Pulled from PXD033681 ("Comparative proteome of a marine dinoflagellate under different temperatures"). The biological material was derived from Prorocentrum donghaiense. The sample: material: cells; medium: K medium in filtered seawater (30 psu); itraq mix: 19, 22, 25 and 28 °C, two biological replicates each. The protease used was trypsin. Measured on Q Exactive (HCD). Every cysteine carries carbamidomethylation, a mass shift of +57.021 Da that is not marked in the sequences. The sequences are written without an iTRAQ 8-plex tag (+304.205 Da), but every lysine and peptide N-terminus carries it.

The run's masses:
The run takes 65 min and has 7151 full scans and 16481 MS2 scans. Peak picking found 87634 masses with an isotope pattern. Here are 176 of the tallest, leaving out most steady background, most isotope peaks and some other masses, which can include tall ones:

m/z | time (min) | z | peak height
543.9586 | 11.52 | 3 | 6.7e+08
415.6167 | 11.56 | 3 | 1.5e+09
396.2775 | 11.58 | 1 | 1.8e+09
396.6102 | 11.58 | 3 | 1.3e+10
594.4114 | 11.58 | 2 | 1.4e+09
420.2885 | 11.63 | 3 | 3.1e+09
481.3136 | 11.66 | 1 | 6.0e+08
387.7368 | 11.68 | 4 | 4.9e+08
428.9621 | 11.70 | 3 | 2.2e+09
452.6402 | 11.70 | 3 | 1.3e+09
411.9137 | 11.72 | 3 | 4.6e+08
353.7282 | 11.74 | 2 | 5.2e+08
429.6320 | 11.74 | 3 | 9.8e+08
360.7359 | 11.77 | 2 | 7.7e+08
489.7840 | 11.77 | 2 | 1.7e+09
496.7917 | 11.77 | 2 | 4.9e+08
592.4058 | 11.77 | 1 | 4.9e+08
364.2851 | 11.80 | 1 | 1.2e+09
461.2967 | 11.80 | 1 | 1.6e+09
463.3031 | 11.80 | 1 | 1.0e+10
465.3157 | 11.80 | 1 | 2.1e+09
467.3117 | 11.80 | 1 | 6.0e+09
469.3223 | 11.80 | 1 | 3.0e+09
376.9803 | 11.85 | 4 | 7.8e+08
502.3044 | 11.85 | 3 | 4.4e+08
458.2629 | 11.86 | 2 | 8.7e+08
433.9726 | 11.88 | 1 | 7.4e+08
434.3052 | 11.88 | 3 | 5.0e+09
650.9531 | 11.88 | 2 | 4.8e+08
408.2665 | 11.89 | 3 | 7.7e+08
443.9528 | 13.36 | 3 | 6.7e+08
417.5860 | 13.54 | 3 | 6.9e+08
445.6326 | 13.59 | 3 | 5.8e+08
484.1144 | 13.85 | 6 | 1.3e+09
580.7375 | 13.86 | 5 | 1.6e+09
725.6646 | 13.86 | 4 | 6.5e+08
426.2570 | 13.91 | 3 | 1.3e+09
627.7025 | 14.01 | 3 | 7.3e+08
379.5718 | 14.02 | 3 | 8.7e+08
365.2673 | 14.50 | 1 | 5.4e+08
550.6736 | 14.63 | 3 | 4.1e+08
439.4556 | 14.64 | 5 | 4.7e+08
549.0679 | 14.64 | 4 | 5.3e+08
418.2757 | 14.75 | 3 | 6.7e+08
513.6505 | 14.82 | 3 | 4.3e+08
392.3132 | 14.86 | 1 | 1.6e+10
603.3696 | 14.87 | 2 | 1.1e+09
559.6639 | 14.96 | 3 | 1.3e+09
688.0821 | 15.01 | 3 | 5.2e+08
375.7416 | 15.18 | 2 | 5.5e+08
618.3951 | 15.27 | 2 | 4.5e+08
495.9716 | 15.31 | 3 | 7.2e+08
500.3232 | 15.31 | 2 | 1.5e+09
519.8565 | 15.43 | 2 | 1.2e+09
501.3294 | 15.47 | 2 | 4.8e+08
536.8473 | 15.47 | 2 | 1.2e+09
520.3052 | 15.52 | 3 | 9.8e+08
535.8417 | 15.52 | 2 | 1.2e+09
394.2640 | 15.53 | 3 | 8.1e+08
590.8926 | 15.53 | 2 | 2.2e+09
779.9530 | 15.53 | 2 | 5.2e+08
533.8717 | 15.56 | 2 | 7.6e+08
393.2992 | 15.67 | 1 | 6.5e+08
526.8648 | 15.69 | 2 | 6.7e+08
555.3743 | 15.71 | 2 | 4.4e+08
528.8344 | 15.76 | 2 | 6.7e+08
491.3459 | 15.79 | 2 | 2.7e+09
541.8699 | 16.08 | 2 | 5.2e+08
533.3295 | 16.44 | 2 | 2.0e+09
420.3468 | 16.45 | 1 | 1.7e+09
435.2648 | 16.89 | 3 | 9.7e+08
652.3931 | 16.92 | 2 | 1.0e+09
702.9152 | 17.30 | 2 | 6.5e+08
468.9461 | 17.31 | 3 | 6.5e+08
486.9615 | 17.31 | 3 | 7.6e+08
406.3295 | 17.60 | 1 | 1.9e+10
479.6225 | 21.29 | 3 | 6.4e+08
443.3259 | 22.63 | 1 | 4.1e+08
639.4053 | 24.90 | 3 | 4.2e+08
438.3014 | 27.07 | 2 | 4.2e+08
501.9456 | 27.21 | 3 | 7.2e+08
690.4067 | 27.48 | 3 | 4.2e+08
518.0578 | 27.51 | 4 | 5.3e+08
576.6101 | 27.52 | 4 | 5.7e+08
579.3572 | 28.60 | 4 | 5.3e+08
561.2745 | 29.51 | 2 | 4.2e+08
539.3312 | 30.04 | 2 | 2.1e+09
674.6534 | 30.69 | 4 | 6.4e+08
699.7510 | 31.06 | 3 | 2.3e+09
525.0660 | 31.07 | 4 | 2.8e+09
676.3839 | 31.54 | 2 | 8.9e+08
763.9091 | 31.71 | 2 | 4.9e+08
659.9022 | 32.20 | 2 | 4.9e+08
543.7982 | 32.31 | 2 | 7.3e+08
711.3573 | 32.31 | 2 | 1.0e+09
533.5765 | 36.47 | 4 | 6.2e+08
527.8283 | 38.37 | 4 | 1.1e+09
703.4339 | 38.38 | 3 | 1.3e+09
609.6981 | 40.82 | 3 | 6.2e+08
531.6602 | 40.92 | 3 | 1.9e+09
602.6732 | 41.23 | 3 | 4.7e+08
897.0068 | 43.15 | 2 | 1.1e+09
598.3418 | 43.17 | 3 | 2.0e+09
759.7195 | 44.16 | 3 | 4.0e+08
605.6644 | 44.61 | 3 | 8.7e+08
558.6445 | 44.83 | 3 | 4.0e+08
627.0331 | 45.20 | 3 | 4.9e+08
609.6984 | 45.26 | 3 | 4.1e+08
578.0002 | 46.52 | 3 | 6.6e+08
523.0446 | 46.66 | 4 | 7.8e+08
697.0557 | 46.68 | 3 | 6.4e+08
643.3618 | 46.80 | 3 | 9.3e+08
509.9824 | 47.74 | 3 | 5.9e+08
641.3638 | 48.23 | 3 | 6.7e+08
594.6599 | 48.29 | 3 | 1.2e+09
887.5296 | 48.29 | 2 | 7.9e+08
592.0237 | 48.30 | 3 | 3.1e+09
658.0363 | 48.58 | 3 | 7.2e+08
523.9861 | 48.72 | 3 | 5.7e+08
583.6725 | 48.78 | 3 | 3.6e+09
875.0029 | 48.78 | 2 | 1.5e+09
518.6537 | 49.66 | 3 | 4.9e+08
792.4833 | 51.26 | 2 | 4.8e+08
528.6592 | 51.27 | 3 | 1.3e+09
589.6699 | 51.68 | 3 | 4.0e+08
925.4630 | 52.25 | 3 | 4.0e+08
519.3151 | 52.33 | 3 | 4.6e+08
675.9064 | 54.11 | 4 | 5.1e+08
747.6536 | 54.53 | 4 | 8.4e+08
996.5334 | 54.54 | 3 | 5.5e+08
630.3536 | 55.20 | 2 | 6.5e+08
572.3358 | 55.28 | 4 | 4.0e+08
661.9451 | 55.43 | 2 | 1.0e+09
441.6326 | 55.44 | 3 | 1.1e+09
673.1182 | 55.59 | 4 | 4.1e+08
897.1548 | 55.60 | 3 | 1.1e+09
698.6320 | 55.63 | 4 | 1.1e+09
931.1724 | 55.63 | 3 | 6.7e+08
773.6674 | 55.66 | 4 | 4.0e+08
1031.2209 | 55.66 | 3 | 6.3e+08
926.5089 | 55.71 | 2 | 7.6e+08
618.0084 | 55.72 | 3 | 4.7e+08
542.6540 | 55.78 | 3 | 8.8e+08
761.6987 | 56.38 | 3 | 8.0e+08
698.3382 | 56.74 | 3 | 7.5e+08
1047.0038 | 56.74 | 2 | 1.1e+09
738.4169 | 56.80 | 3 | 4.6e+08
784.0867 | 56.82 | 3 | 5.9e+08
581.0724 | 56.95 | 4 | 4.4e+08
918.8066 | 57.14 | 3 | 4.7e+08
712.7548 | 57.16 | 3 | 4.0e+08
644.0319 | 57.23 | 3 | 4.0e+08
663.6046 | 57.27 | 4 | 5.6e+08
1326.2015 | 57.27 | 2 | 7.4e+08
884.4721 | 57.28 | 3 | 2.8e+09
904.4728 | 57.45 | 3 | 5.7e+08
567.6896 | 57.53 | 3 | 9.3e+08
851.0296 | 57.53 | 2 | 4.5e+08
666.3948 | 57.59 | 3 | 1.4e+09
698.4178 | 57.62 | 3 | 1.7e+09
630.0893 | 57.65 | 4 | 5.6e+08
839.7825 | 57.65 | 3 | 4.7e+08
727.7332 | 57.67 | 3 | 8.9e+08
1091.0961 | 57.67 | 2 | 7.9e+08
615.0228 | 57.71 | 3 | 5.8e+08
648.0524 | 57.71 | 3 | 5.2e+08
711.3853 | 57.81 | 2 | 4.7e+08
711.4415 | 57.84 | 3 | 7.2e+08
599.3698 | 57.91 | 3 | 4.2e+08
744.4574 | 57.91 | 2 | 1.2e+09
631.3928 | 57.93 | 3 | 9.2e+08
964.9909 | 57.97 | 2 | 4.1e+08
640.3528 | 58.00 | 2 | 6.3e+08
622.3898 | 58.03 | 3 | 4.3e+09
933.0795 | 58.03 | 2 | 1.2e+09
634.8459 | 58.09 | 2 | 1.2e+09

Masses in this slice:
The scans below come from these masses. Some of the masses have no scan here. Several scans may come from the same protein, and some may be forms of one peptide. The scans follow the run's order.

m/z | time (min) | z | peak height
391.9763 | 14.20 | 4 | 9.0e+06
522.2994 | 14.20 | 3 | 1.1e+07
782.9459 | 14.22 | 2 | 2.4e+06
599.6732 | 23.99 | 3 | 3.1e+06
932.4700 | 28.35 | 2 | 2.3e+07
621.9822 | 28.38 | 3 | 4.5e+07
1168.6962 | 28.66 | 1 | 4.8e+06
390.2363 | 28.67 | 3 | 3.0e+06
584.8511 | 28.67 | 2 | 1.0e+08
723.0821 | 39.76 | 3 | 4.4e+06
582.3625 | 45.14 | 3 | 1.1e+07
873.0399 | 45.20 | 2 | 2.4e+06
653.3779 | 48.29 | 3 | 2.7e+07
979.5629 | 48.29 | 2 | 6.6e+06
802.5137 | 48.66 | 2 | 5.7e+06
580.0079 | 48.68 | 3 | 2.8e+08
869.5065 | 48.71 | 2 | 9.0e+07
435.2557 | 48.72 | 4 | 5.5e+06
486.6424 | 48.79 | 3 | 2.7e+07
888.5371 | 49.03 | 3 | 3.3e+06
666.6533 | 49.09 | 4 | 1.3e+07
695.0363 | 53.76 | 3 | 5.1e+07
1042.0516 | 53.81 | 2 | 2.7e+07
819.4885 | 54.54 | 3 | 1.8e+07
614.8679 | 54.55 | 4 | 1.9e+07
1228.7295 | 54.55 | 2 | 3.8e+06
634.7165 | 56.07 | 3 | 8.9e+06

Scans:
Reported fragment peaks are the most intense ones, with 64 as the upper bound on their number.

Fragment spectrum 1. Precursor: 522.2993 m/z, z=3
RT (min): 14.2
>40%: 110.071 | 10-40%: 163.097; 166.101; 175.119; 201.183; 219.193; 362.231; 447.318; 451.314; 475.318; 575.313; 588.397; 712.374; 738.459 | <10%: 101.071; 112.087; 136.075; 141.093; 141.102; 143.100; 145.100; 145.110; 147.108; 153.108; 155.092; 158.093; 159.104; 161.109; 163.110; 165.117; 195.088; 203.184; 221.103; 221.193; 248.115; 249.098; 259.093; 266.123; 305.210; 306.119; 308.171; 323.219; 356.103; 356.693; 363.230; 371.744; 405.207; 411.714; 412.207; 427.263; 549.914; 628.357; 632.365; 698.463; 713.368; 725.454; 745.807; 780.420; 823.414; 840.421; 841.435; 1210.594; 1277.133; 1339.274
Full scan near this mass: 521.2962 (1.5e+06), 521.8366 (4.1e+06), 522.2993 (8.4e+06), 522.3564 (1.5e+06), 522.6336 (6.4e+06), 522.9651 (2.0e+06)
Assigned peaks: 110.071 = imm H, 175.119 = y1+, 362.231 = b1+, 575.313 = y5+, 475.318 = b2+, 588.397 = b3+, 712.374 = y6+, 447.318 = a2+, 101.071 = imm Q, 112.087 = imm R-NH3, 305.210 = cleaved tag, 840.421 = y7+, 363.230 = b4++, 411.714 = y7-H2O++, 195.088 = HG internal, 266.123 = HQ internal, 158.093 = y1-NH3+, 412.207 = y7-NH3++, 405.207 = y3+, 308.171 = HGI internal, 725.454 = b4+, 427.263 = b5++, 823.414 = y7-NH3+, 356.693 = y6++
Peptide candidates:
#1 GILHQHGITER (confidence 0.99)

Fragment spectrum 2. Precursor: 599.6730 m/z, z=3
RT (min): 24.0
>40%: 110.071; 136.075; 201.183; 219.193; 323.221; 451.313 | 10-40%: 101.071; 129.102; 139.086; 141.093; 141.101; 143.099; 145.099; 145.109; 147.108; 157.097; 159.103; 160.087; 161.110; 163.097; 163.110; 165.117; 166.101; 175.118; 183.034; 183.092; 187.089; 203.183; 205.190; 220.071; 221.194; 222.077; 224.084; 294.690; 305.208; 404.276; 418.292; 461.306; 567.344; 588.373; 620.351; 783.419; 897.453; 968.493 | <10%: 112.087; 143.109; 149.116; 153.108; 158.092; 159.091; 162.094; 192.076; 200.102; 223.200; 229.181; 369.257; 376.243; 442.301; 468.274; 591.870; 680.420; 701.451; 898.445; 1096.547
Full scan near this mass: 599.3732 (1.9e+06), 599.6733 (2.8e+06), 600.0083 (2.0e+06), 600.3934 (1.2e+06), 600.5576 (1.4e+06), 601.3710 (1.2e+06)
Assigned peaks: 110.071 = imm H, 451.313 = y1+, 136.075 = imm Y, 305.208 = cleaved tag, 620.351 = b3+, 294.690 = y2++, 418.292 = b1+, 588.373 = y2+, 101.071 = imm Q, 897.453 = b5+, 968.493 = b6+, 783.419 = b4+, 701.451 = y3+, 1096.547 = b7+
Peptide candidates:
#1 LSDYNAQLHK (confidence 0.99)

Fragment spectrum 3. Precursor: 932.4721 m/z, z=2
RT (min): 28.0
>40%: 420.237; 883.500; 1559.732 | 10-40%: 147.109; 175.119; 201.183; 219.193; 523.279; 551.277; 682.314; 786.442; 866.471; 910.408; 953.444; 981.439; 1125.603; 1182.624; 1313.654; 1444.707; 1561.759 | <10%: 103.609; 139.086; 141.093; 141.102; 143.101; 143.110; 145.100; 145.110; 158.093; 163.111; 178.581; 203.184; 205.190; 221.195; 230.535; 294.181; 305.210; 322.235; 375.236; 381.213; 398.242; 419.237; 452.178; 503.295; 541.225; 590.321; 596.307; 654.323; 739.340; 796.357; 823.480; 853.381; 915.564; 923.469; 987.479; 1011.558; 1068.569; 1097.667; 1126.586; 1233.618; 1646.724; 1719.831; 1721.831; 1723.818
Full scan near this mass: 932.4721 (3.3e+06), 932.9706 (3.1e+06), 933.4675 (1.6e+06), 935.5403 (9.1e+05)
Assigned peaks: 420.237 = b1+, 883.500 = y8+, 1559.732 = b14-NH3+, 1444.707 = y15+, 551.277 = b2+, 175.119 = y1+, 1182.624 = y13+, 981.439 = b8+, 1313.654 = y14+, 866.471 = y8-NH3+, 910.408 = b7+, 682.314 = b3+, 523.279 = a2+, 953.444 = a8+, 786.442 = y7+, 1125.603 = y12+, 654.323 = a3+, 739.340 = b4+, 294.181 = PPV internal, 1068.569 = y11+, 305.210 = cleaved tag, 590.321 = y5+, 796.357 = b5+, 1011.558 = y10+, 158.093 = y1-NH3+, 375.236 = y3+, 923.469 = precursor-H2O++, 853.381 = b6+, 381.213 = PPVS internal, 503.295 = y4+
Peptide candidates:
#1 DMMGGGGAPPVSQSLR (confidence 0.99)

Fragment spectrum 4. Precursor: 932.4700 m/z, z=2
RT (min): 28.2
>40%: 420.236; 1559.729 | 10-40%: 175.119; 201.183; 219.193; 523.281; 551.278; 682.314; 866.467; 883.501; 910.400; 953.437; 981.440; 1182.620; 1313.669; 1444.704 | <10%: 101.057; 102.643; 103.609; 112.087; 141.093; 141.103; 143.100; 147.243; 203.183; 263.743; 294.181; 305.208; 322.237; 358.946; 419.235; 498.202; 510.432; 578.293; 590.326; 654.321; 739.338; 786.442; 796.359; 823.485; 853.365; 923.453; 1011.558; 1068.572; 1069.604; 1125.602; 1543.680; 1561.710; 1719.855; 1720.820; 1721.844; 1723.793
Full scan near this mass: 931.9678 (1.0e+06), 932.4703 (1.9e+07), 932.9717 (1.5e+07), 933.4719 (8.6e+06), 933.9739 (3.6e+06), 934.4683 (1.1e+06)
Same precursor as scan 3 and at about the same time. Recurring here: that scan's y7+, y8+, y10+, y11+, y12+, y13+, y14+ and y15+.
Assigned peaks: 420.236 = b1+, 1559.729 = b14-NH3+, 883.501 = y8+, 551.278 = b2+, 981.440 = b8+, 1182.620 = y13+, 1444.704 = y15+, 175.119 = y1+, 682.314 = b3+, 866.467 = y8-NH3+, 1313.669 = y14+, 910.400 = b7+, 523.281 = a2+, 1068.572 = y11+, 294.181 = PPV internal, 654.321 = a3+, 590.326 = y5+, 786.442 = y7+, 923.453 = precursor-H2O++, 1011.558 = y10+, 1125.602 = y12+, 739.338 = b4+, 796.359 = b5+, 112.087 = imm R-NH3
Peptide candidates:
#1 DMMGGGGAPPVSQSLR (confidence 0.99)

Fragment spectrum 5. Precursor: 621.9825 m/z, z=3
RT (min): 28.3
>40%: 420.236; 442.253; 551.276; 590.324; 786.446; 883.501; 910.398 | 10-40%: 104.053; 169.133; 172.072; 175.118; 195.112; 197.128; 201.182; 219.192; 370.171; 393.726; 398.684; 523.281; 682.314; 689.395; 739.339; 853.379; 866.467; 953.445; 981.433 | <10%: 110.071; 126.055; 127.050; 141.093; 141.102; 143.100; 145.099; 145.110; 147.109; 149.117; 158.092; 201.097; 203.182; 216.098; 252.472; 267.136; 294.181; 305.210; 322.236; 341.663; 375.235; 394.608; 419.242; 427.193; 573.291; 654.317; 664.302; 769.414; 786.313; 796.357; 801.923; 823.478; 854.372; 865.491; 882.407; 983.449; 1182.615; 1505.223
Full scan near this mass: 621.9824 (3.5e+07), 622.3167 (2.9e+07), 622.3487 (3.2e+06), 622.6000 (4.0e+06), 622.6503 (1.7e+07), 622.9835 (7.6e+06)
The same neutral mass as scan 4, in a different charge state and at about the same time. Shared peaks include scan 4's b5+, b7+, b8+, y1+, y5+, y7+, y8+ and y13+.
Assigned peaks: 786.446 = y7+, 883.501 = y8+, 442.253 = y8++, 420.236 = b1+, 910.398 = b7+, 551.276 = b2+, 590.324 = y5+, 689.395 = y6+, 981.433 = b8+, 393.726 = y7++, 682.314 = b3+, 104.053 = imm M, 169.133 = PV-CO internal, 175.118 = y1+, 953.445 = a8+, 853.379 = b6+, 172.072 = GGG internal, 866.467 = y8-NH3+, 739.339 = b4+, 197.128 = PV internal, 523.281 = a2+, 195.112 = PP internal, 796.357 = b5+, 882.407 = a7+, 654.317 = a3+, 769.414 = y7-NH3+, 216.098 = SQ internal, 1182.615 = y13+, 865.491 = y8-H2O+, 664.302 = b3-H2O+, 305.210 = cleaved tag, 573.291 = y5-NH3+, 294.181 = PPV internal, 375.235 = y3+, 158.092 = y1-NH3+
Peptide candidates:
#1 DMMGGGGAPPVSQSLR (confidence 0.99)

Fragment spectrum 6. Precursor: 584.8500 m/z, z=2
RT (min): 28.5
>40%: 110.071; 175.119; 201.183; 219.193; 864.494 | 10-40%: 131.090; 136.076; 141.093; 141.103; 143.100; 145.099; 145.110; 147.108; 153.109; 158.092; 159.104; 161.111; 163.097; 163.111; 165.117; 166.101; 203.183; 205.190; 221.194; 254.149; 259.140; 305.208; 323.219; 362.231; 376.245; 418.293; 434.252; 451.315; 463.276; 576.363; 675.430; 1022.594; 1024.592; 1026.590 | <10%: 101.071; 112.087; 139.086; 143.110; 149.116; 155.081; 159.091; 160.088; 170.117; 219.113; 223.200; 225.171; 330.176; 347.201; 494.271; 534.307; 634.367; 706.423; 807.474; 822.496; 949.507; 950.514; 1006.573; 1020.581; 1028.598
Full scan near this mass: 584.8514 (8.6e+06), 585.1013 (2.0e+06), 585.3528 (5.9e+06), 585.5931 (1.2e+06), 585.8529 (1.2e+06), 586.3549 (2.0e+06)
Assigned peaks: 175.119 = y1+, 675.430 = b4+, 576.363 = b3+, 158.092 = y1-NH3+, 362.231 = b1+, 259.140 = y2-NH3+, 463.276 = b2+, 112.087 = imm R-NH3, 822.496 = b5+, 330.176 = y3-NH3+, 494.271 = y4+, 706.423 = y6+, 347.201 = y3+, 807.474 = y7+
Peptide candidates:
#1 GTLVFATR (confidence 0.99)

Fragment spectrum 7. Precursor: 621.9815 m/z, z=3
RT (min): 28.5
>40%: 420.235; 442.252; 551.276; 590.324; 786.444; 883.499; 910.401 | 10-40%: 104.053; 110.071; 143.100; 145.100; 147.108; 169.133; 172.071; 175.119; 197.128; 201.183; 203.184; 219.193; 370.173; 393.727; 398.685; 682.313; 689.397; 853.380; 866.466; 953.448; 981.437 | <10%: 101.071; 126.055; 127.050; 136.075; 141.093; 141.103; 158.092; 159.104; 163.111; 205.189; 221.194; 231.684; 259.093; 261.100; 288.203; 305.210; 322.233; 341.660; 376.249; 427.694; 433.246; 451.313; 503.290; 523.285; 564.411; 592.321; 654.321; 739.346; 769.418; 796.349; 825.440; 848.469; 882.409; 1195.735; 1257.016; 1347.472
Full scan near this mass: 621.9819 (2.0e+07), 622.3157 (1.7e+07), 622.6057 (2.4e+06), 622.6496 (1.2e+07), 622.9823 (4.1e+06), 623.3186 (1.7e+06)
The same neutral mass as scan 4, at another charge and at about the same time. Shared peaks include scan 4's b4+, b5+, b7+, b8+, y1+, y5+, y7+ and y8+.
Assigned peaks: 786.444 = y7+, 883.499 = y8+, 420.235 = b1+, 910.401 = b7+, 551.276 = b2+, 442.252 = y8++, 590.324 = y5+, 393.727 = y7++, 104.053 = imm M, 169.133 = PV-CO internal, 175.119 = y1+, 682.313 = b3+, 981.437 = b8+, 953.448 = a8+, 689.397 = y6+, 172.071 = GGG internal, 853.380 = b6+, 197.128 = PV internal, 866.466 = y8-NH3+, 739.346 = b4+, 523.285 = a2+, 158.092 = y1-NH3+, 305.210 = cleaved tag, 101.071 = imm Q, 654.321 = a3+, 769.418 = y7-NH3+, 796.349 = b5+, 503.290 = y4+, 433.246 = y8-H2O++, 882.409 = a7+, 288.203 = y2+
Peptide candidates:
#1 DMMGGGGAPPVSQSLR (confidence 0.99)

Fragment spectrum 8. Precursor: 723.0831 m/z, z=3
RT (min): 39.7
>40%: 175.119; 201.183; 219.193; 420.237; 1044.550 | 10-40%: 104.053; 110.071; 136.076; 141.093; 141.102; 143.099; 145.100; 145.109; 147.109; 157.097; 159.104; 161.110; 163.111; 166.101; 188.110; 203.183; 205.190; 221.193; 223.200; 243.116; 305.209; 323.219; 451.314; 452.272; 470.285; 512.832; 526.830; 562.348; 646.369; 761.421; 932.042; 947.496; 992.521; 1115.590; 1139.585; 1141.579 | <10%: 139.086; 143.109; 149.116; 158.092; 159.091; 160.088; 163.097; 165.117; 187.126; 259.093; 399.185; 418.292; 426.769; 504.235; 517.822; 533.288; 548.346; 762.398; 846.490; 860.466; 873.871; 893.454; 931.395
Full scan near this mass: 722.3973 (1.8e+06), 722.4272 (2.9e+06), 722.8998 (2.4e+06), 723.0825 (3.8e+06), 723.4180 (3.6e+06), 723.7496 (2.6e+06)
Assigned peaks: 1044.550 = y10+, 420.237 = b1+, 175.119 = y1+, 562.348 = b5++, 646.369 = y6+, 305.209 = cleaved tag, 526.830 = b4++, 470.285 = b3++, 1115.590 = y11+, 947.496 = y9+, 104.053 = imm M, 158.092 = y1-NH3+, 533.288 = y5+, 860.466 = y8+, 517.822 = b4-H2O++, 846.490 = b11++, 399.185 = PSVD internal, 426.769 = b2++
Peptide candidates:
#1 DKSLAPSVDLGMVAR (confidence 0.99)

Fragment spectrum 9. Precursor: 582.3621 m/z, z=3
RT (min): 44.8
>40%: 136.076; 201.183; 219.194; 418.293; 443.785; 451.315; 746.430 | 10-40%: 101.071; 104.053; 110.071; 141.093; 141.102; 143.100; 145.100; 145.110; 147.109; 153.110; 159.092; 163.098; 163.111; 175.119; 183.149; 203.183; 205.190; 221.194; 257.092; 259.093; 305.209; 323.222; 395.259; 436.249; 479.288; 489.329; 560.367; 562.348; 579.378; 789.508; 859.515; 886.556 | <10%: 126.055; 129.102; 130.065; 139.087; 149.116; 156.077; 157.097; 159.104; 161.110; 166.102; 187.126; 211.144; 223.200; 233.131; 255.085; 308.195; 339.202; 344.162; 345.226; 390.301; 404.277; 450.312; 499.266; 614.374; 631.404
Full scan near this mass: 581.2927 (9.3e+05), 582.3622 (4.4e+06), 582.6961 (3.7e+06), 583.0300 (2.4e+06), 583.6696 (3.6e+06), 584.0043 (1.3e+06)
Assigned peaks: 746.430 = b5+, 451.315 = y1+, 418.293 = b1+, 443.785 = y5++, 305.209 = cleaved tag, 489.329 = b2+, 560.367 = b3+, 789.508 = y4+, 859.515 = b6+, 579.378 = y2+, 562.348 = y2-NH3+, 183.149 = LP-CO internal, 395.259 = y4++, 886.556 = y5+, 436.249 = PPLQ internal, 101.071 = imm Q, 211.144 = LP internal, 631.404 = b4+, 308.195 = LPP internal, 390.301 = a1+, 339.202 = PLQ internal
Peptide candidates:
#1 LAAADLPPLQK (confidence 0.99)

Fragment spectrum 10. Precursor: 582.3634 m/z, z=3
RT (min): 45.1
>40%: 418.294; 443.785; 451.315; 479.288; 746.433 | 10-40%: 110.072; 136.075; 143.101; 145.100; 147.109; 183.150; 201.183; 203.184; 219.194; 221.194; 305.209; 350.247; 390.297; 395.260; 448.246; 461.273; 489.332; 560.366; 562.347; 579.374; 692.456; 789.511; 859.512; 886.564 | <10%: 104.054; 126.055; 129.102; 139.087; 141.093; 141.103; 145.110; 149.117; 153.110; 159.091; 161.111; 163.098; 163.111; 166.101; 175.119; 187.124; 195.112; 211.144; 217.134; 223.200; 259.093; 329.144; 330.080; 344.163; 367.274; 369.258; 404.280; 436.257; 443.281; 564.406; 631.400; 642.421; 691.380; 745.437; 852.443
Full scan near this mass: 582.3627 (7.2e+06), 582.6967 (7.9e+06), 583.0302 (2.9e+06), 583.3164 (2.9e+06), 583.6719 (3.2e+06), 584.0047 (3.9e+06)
Same precursor as scan 9 and at about the same time. The peaks in common include that scan's b5+, b6+, y1+, y2+, y4+, y4++, y5+ and y5++.
Assigned peaks: 746.433 = b5+, 443.785 = y5++, 451.315 = y1+, 418.294 = b1+, 789.511 = y4+, 489.332 = b2+, 859.512 = b6+, 560.366 = b3+, 305.209 = cleaved tag, 183.150 = LP-CO internal, 395.260 = y4++, 579.374 = y2+, 692.456 = y3+, 562.347 = y2-NH3+, 886.564 = y5+, 390.297 = a1+, 631.400 = b4+, 329.144 = AAAD internal, 211.144 = LP internal, 195.112 = PP internal, 436.257 = PPLQ internal
Peptide candidates:
#1 LAAADLPPLQK (confidence 0.99)

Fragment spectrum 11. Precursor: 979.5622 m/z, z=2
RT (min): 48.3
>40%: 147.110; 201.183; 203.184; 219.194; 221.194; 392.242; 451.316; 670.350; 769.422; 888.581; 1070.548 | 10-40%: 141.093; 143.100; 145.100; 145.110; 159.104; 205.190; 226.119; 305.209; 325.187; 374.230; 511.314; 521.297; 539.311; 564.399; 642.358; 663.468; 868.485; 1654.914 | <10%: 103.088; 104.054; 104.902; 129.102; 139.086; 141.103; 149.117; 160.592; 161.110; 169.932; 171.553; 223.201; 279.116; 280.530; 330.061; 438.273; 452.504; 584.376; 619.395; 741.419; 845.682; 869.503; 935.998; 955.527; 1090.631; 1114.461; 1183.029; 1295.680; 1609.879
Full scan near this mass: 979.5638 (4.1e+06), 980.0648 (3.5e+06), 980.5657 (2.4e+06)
Assigned peaks: 670.350 = b3+, 888.581 = y5+, 451.316 = y1+, 1070.548 = b7+, 392.242 = b1+, 769.422 = b4+, 226.119 = PQ internal, 539.311 = b2+, 868.485 = b5+, 564.399 = y2+, 305.209 = cleaved tag, 325.187 = PQV internal, 642.358 = a3+, 663.468 = y3+, 511.314 = a2+, 521.297 = b2-H2O+, 741.419 = a4+, 955.527 = b6+, 1090.631 = y7+, 279.116 = FM internal, 104.054 = imm M
Peptide candidates:
#1 SFMVVSDPQVLK (confidence 0.99)

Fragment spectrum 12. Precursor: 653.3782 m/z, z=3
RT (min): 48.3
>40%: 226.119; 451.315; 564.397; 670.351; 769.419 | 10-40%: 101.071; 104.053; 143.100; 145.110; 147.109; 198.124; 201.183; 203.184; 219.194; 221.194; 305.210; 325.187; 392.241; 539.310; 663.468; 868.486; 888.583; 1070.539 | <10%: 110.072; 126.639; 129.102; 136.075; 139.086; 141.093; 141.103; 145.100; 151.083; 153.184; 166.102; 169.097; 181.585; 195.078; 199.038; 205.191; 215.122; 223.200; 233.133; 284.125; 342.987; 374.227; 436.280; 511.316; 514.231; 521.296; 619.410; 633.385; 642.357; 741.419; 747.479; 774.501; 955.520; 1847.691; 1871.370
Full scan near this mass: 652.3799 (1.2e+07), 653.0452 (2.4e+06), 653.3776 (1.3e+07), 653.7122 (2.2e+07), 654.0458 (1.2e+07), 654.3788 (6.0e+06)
The same neutral mass as scan 11, in a different charge state and at about the same time. The peaks in common include scan 11's b4+, b5+, b6+, b7+, y1+, y2+, y3+ and y5+.
Assigned peaks: 670.351 = b3+, 226.119 = PQ internal, 451.315 = y1+, 769.419 = b4+, 564.397 = y2+, 1070.539 = b7+, 663.468 = y3+, 539.310 = b2+, 392.241 = b1+, 868.486 = b5+, 104.053 = imm M, 305.210 = cleaved tag, 325.187 = PQV internal, 888.583 = y5+, 101.071 = imm Q, 198.124 = PQ-CO internal, 642.357 = a3+, 511.316 = a2+, 741.419 = a4+, 955.520 = b6+, 774.501 = y4-NH3+, 521.296 = b2-H2O+, 436.280 = y5-NH3++
Peptide candidates:
#1 SFMVVSDPQVLK (confidence 0.99)

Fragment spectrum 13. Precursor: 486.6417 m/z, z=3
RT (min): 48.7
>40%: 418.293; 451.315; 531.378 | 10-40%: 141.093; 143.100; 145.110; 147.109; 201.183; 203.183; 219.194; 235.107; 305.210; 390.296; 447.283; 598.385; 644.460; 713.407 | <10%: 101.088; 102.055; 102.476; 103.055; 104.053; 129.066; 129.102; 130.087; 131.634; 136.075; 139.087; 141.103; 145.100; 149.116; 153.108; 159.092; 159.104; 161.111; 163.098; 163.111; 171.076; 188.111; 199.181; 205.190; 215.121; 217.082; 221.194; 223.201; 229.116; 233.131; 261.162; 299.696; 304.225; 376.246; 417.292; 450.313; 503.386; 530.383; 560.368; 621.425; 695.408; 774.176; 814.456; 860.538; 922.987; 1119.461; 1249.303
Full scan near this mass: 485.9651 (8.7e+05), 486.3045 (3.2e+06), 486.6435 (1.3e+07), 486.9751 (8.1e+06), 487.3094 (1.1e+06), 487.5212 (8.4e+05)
Assigned peaks: 418.293 = b1+, 531.378 = b2+, 451.315 = y1+, 305.210 = cleaved tag, 598.385 = y2+, 390.296 = a1+, 644.460 = b3+, 814.456 = y4+, 217.082 = DT internal, 503.386 = a2+, 860.538 = b5+, 299.696 = y2++, 229.116 = LD internal
Peptide candidates:
#1 LLLDTFK (confidence 0.55)
#2 something unlisted (confidence 0.45)

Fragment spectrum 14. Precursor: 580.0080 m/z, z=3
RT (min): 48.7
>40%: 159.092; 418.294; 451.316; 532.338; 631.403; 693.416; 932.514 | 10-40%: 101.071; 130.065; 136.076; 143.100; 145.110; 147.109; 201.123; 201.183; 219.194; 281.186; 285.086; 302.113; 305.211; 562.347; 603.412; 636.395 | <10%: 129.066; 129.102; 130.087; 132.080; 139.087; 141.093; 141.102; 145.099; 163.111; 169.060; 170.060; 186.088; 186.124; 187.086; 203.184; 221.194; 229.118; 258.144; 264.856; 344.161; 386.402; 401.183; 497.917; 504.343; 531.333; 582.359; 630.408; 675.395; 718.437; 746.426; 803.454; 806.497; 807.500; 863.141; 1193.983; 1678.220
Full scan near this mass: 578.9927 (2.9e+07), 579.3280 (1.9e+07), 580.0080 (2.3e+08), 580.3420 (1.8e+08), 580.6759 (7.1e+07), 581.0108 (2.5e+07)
Assigned peaks: 532.338 = b2+, 159.092 = imm W, 631.403 = b3+, 932.514 = b5+, 451.316 = y1+, 418.294 = b1+, 693.416 = y4+, 636.395 = y3+, 302.113 = WD internal, 305.211 = cleaved tag, 201.123 = DI-CO internal, 603.412 = a3+, 562.347 = y2-NH3+, 101.071 = imm Q, 401.183 = VWD internal, 504.343 = a2+, 806.497 = y5+, 186.088 = GQ internal, 229.118 = DI internal
Peptide candidates:
#1 LNVWDIGGQK (confidence 0.99)

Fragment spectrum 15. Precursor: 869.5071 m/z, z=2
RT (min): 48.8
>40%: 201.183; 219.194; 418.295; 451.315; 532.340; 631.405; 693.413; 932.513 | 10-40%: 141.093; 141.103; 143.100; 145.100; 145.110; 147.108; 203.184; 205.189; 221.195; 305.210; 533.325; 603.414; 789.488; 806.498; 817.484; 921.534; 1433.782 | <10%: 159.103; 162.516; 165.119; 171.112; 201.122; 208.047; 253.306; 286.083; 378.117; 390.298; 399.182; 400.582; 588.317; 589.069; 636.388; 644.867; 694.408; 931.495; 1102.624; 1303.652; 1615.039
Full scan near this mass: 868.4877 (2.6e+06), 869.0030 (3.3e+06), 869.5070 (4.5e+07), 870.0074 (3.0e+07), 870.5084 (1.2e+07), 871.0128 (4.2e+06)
Same neutral mass as scan 14, in a different charge state and at about the same time. Shared peaks include scan 14's b1+, b2+, b3+, b5+, y1+, y3+, y4+ and y5+.
Assigned peaks: 532.340 = b2+, 932.513 = b5+, 418.295 = b1+, 631.405 = b3+, 451.315 = y1+, 693.413 = y4+, 305.210 = cleaved tag, 806.498 = y5+, 817.484 = b4+, 921.534 = y6+, 603.414 = a3+, 789.488 = a4+, 390.298 = a1+, 1102.624 = b7+, 636.388 = y3+, 171.112 = IG internal
Peptide candidates:
#1 LNVWDIGGQK (confidence 0.99)

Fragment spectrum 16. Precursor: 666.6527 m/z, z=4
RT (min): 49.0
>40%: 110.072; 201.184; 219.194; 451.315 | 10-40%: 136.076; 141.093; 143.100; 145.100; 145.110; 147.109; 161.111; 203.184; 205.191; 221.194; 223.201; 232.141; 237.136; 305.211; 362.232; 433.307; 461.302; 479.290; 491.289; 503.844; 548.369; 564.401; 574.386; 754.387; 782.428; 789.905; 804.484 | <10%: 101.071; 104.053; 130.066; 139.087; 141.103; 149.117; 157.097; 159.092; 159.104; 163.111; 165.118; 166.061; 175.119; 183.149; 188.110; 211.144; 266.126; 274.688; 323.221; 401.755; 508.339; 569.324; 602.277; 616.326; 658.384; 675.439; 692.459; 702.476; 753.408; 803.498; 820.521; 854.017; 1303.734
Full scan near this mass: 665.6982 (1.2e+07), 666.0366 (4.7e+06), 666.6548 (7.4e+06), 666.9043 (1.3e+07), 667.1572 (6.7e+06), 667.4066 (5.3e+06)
Assigned peaks: 110.072 = imm H, 451.315 = y1+, 804.484 = b9++, 461.302 = b2+, 564.401 = y2+, 503.844 = b4++, 305.211 = cleaved tag, 362.232 = b1+, 574.386 = b3+, 479.290 = y5++, 433.307 = a2+, 820.521 = y4+, 854.017 = b10++, 692.459 = y3+, 675.439 = y3-NH3+, 101.071 = imm Q, 602.277 = PLFED internal, 803.498 = y4-NH3+
Peptide candidates:
#1 GVIKPLFEDVHQQLK (confidence 0.99)

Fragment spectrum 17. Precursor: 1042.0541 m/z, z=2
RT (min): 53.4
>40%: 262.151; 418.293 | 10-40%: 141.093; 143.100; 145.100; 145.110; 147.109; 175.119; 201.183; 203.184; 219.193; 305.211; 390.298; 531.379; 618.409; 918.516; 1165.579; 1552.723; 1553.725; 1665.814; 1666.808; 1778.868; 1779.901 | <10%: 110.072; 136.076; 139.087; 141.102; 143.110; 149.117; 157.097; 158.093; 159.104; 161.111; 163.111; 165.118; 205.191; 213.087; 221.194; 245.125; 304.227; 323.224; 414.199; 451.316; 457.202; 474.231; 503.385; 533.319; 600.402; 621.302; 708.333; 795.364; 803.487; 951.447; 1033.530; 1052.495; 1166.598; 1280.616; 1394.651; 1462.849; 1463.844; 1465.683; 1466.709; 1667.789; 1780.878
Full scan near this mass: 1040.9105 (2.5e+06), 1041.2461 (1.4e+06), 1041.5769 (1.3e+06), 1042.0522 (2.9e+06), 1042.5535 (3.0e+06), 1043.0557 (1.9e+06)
Assigned peaks: 262.151 = y2+, 418.293 = b1+, 531.379 = b2+, 305.211 = cleaved tag, 1553.725 = y15+ isotope, 1165.579 = y11+, 1552.723 = y15+, 175.119 = y1+, 390.298 = a1+, 1666.808 = y16+ isotope, 918.516 = b6+, 1665.814 = y16+, 618.409 = b3+, 457.202 = y4-NH3+, 474.231 = y4+, 951.447 = y9+, 795.364 = y7+, 1052.495 = y10+, 1394.651 = y13+, 621.302 = y5+, 158.093 = y1-NH3+, 600.402 = b3-H2O+, 1033.530 = precursor-NH3++, 1280.616 = y12+, 157.097 = GV internal, 213.087 = PD internal, 245.125 = y2-NH3+, 708.333 = y6+, 803.487 = b5+, 1465.683 = y14+, 503.385 = a2+, 414.199 = ANDL internal
Peptide candidates:
#1 LISANDLTGVSSFPDSR (confidence 0.99)

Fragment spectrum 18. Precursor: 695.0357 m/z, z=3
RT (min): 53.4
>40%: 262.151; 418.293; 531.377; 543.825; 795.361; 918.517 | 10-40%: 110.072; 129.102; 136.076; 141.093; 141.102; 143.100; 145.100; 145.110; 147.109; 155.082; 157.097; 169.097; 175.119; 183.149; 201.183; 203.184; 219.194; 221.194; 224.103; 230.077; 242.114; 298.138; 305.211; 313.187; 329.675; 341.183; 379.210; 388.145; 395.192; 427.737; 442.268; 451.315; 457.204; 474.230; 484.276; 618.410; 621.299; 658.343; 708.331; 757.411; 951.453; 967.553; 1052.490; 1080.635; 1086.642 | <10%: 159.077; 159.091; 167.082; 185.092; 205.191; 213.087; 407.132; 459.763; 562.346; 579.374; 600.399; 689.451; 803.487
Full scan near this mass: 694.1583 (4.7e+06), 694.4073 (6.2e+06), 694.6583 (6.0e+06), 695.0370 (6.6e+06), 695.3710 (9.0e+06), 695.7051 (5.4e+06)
Same neutral mass as scan 17, in a different charge state and at about the same time. Recurring here: that scan's y1+, y2+, y4+, y5+, y6+, y7+, y9+ and y10+.
Assigned peaks: 262.151 = y2+, 418.293 = b1+, 918.517 = b6+, 795.361 = y7+, 531.377 = b2+, 175.119 = y1+, 305.211 = cleaved tag, 951.453 = y9+, 474.230 = y4+, 708.331 = y6+, 457.204 = y4-NH3+, 1052.490 = y10+, 618.410 = b3+, 388.145 = SAND internal, 621.299 = y5+, 689.451 = b4+, 803.487 = b5+, 600.399 = b3-H2O+
Peptide candidates:
#1 LISANDLTGVSSFPDSR (confidence 0.99)

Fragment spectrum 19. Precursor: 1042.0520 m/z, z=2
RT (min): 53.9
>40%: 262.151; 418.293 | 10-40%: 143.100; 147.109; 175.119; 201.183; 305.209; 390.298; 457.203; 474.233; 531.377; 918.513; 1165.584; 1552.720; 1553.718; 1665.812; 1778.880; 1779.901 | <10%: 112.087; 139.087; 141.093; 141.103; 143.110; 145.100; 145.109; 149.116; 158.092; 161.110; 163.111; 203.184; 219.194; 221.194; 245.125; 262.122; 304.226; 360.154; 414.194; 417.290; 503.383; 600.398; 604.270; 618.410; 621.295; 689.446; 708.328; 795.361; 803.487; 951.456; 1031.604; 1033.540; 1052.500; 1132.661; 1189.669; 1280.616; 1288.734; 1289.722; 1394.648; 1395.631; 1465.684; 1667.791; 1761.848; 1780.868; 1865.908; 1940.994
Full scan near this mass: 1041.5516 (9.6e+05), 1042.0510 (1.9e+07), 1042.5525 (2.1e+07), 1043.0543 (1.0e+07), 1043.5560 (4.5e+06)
The same neutral mass as scan 18, in a different charge state and at about the same time. The peaks in common include that scan's y1+, y2+, y4+, y5+, y6+, y7+, y9+ and y10+.
Assigned peaks: 262.151 = y2+, 418.293 = b1+, 531.377 = b2+, 1553.718 = y15+ isotope, 1552.720 = y15+, 1665.812 = y16+, 1165.584 = y11+, 175.119 = y1+, 390.298 = a1+, 457.203 = y4-NH3+, 474.233 = y4+, 918.513 = b6+, 951.456 = y9+, 795.361 = y7+, 618.410 = b3+, 1394.648 = y13+, 1052.500 = y10+, 1465.684 = y14+, 1031.604 = b7+, 803.487 = b5+, 245.125 = y2-NH3+, 600.398 = b3-H2O+, 689.446 = b4+, 1280.616 = y12+, 1288.734 = b10+, 1033.540 = precursor-NH3++, 158.092 = y1-NH3+, 1189.669 = b9+, 503.383 = a2+, 360.154 = y3-NH3+, 604.270 = y5-NH3+, 112.087 = imm R-NH3, 414.194 = ANDL internal, 1132.661 = b8+, 621.295 = y5+, 708.328 = y6+
Peptide candidates:
#1 LISANDLTGVSSFPDSR (confidence 0.99)

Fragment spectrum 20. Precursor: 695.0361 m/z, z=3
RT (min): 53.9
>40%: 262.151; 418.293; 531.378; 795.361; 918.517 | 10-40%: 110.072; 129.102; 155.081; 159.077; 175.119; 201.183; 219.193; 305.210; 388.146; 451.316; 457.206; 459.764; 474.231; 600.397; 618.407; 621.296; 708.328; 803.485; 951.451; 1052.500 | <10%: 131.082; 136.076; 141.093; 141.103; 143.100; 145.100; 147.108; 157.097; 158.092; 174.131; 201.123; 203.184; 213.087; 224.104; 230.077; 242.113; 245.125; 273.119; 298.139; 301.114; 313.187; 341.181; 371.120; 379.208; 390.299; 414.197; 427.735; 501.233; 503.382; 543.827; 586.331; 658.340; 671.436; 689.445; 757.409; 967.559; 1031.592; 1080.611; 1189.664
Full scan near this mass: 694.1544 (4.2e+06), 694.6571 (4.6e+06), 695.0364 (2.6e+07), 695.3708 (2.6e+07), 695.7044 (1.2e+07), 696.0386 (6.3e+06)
Same precursor as scan 18. The peaks in common include that scan's y1+, y2+, y4+, y5+, y6+, y7+, y9+ and y10+.
Assigned peaks: 262.151 = y2+, 918.517 = b6+, 795.361 = y7+, 418.293 = b1+, 531.378 = b2+, 951.451 = y9+, 474.231 = y4+, 457.206 = y4-NH3+, 708.328 = y6+, 175.119 = y1+, 618.407 = b3+, 1052.500 = y10+, 159.077 = SA internal, 305.210 = cleaved tag, 803.485 = b5+, 621.296 = y5+, 388.146 = SAND internal, 129.102 = GV-CO internal, 600.397 = b3-H2O+, 689.445 = b4+, 230.077 = ND internal, 1031.592 = b7+, 671.436 = b4-H2O+, 157.097 = GV internal, 245.125 = y2-NH3+, 213.087 = PD internal, 414.197 = ANDL internal, 390.299 = a1+, 301.114 = AND internal, 201.123 = IS internal, 131.082 = SA-CO internal, 503.382 = a2+, 1189.664 = b9+, 273.119 = SAN internal, 158.092 = y1-NH3+
Peptide candidates:
#1 LISANDLTGVSSFPDSR (confidence 0.99)

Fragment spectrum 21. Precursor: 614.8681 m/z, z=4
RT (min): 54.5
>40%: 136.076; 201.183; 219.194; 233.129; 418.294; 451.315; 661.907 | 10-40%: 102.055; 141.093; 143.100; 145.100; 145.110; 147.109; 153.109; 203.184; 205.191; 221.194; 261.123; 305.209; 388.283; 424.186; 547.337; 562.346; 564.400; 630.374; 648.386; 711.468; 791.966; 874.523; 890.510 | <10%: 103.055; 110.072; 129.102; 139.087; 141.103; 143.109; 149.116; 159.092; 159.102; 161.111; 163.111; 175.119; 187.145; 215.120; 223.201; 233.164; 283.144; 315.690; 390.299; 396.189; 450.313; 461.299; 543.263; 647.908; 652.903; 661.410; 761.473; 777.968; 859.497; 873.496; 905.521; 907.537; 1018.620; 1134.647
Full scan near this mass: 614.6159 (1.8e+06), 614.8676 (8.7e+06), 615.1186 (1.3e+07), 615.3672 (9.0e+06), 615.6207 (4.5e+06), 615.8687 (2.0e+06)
Assigned peaks: 451.315 = y1+, 661.907 = b6++, 233.129 = PY-CO internal, 136.076 = imm Y, 418.294 = b1+, 564.400 = y2+, 261.123 = PY internal, 648.386 = b3+, 305.209 = cleaved tag, 547.337 = b2+, 630.374 = b3-H2O+, 711.468 = y3+, 562.346 = EK internal, 424.186 = PYY internal, 102.055 = imm E, 890.510 = b5+, 791.966 = b8++, 874.523 = y4+, 761.473 = b4+, 390.299 = a1+, 1134.647 = y6+, 652.903 = b6-H2O++, 873.496 = b9++
Peptide candidates:
#1 IETIEKPYYFIK (confidence 0.99)

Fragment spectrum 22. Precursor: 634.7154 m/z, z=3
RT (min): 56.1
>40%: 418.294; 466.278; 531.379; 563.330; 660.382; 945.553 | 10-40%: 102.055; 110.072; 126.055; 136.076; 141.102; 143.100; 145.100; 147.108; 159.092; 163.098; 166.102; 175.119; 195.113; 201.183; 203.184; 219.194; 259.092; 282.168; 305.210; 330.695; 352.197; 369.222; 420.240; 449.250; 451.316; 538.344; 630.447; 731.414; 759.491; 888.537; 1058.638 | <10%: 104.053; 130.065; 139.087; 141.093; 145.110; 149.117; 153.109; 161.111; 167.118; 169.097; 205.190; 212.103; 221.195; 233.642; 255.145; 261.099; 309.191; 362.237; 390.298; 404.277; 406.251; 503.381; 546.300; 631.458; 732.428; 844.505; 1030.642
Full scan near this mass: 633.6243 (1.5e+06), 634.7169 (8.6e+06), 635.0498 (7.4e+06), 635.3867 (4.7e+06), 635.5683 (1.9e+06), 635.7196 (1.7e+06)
Assigned peaks: 660.382 = y6+, 945.553 = b6+, 418.294 = b1+, 466.278 = y4+, 531.379 = b2+, 563.330 = y5+, 630.447 = b3+, 175.119 = y1+, 102.055 = imm E, 1058.638 = b7+, 759.491 = b4+, 282.168 = y5++, 731.414 = y7+, 330.695 = y6++, 305.210 = cleaved tag, 352.197 = y3-NH3+, 141.102 = AP-CO internal, 195.113 = PP internal, 259.092 = EE internal, 449.250 = y4-NH3+, 369.222 = y3+, 888.537 = b5+, 233.642 = y4++, 1030.642 = a7+, 167.118 = PP-CO internal, 546.300 = y5-NH3+, 844.505 = y8+, 169.097 = AP internal, 390.298 = a1+, 503.381 = a2+, 255.145 = y2-NH3+
Peptide candidates:
#1 LLVEEGLLAPPPPPR (confidence 0.99)

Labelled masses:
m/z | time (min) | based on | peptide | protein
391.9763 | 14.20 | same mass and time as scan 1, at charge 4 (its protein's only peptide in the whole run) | GILHQHGITER | CBM20 domain-containing protein (A0ABN9V0V2) (rests on one peptide)
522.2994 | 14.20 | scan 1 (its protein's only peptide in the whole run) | GILHQHGITER | CBM20 domain-containing protein (A0ABN9V0V2) (rests on one peptide)
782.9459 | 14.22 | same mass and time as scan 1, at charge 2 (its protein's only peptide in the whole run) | GILHQHGITER | CBM20 domain-containing protein (A0ABN9V0V2) (rests on one peptide)
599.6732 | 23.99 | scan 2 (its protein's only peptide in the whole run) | LSDYNAQLHK | Uncharacterized protein (A0ABN9QP73) (rests on one peptide)
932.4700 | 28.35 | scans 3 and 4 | DMMGGGGAPPVSQSLR | AAA+ ATPase domain-containing protein (A0ABN9UTA5)
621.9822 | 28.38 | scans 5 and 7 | DMMGGGGAPPVSQSLR | AAA+ ATPase domain-containing protein (A0ABN9UTA5)
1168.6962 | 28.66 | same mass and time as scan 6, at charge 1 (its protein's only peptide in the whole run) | GTLVFATR | Peptidyl-prolyl cis-trans isomerase (A0ABN9TU90) (rests on one peptide)
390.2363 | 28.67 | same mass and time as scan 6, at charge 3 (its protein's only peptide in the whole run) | GTLVFATR | Peptidyl-prolyl cis-trans isomerase (A0ABN9TU90) (rests on one peptide)
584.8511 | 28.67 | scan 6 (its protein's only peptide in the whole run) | GTLVFATR | Peptidyl-prolyl cis-trans isomerase (A0ABN9TU90) (rests on one peptide)
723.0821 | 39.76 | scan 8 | DKSLAPSVDLGMVAR | AAA+ ATPase domain-containing protein (A0ABN9UTA5)
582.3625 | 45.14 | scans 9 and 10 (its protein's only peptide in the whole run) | LAAADLPPLQK | Large ribosomal subunit protein uL3c (A0ABN9TJ99) (rests on one peptide)
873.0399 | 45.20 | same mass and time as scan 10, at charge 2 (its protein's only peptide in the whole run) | LAAADLPPLQK | Large ribosomal subunit protein uL3c (A0ABN9TJ99) (rests on one peptide)
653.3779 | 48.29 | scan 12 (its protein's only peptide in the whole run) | SFMVVSDPQVLK | Uncharacterized protein (A0ABN9RK70) (rests on one peptide)
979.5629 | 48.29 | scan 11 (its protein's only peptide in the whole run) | SFMVVSDPQVLK | Uncharacterized protein (A0ABN9RK70) (rests on one peptide)
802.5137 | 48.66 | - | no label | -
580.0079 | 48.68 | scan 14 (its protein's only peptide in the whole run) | LNVWDIGGQK | ADP-ribosylation factor-like protein 3 (A0ABN9RXI1) (rests on one peptide)
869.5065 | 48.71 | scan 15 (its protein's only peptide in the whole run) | LNVWDIGGQK | ADP-ribosylation factor-like protein 3 (A0ABN9RXI1) (rests on one peptide)
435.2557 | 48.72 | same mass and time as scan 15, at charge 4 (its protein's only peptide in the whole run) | LNVWDIGGQK | ADP-ribosylation factor-like protein 3 (A0ABN9RXI1) (rests on one peptide)
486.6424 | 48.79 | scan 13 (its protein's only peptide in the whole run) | LLLDTFK (uncertain) | Uncharacterized protein (A0ABN9X110), if the peptide is right (rests on one peptide)
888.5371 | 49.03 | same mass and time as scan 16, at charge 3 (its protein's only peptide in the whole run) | GVIKPLFEDVHQQLK | Sec7/BIG1-like C-terminal domain-containing protein (A0ABN9Q781) (rests on one peptide)
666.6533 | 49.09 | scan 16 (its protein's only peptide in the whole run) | GVIKPLFEDVHQQLK | Sec7/BIG1-like C-terminal domain-containing protein (A0ABN9Q781) (rests on one peptide)
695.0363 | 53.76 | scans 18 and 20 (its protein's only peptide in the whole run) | LISANDLTGVSSFPDSR | CRAL-TRIO domain-containing protein (A0ABN9UVL2) (rests on one peptide)
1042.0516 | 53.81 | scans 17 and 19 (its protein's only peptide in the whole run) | LISANDLTGVSSFPDSR | CRAL-TRIO domain-containing protein (A0ABN9UVL2) (rests on one peptide)
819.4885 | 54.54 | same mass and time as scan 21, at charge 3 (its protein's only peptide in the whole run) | IETIEKPYYFIK | Longin domain-containing protein (A0ABN9XZE1) (rests on one peptide)
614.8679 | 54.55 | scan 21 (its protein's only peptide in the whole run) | IETIEKPYYFIK | Longin domain-containing protein (A0ABN9XZE1) (rests on one peptide)
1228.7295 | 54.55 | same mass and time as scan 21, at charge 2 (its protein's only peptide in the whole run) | IETIEKPYYFIK | Longin domain-containing protein (A0ABN9XZE1) (rests on one peptide)
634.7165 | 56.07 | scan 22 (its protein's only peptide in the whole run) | LLVEEGLLAPPPPPR | Uncharacterized protein (A0ABN9QDJ7) (rests on one peptide)

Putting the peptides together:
- Scans 3, 4, 5, 7 and 8: 2 peptides of AAA+ ATPase domain-containing protein (PCOR1329_LOCUS51379, A0ABN9UTA5, Prorocentrum cordatum). These scans cover residues 302-316 and 500-515 of its 569 residues.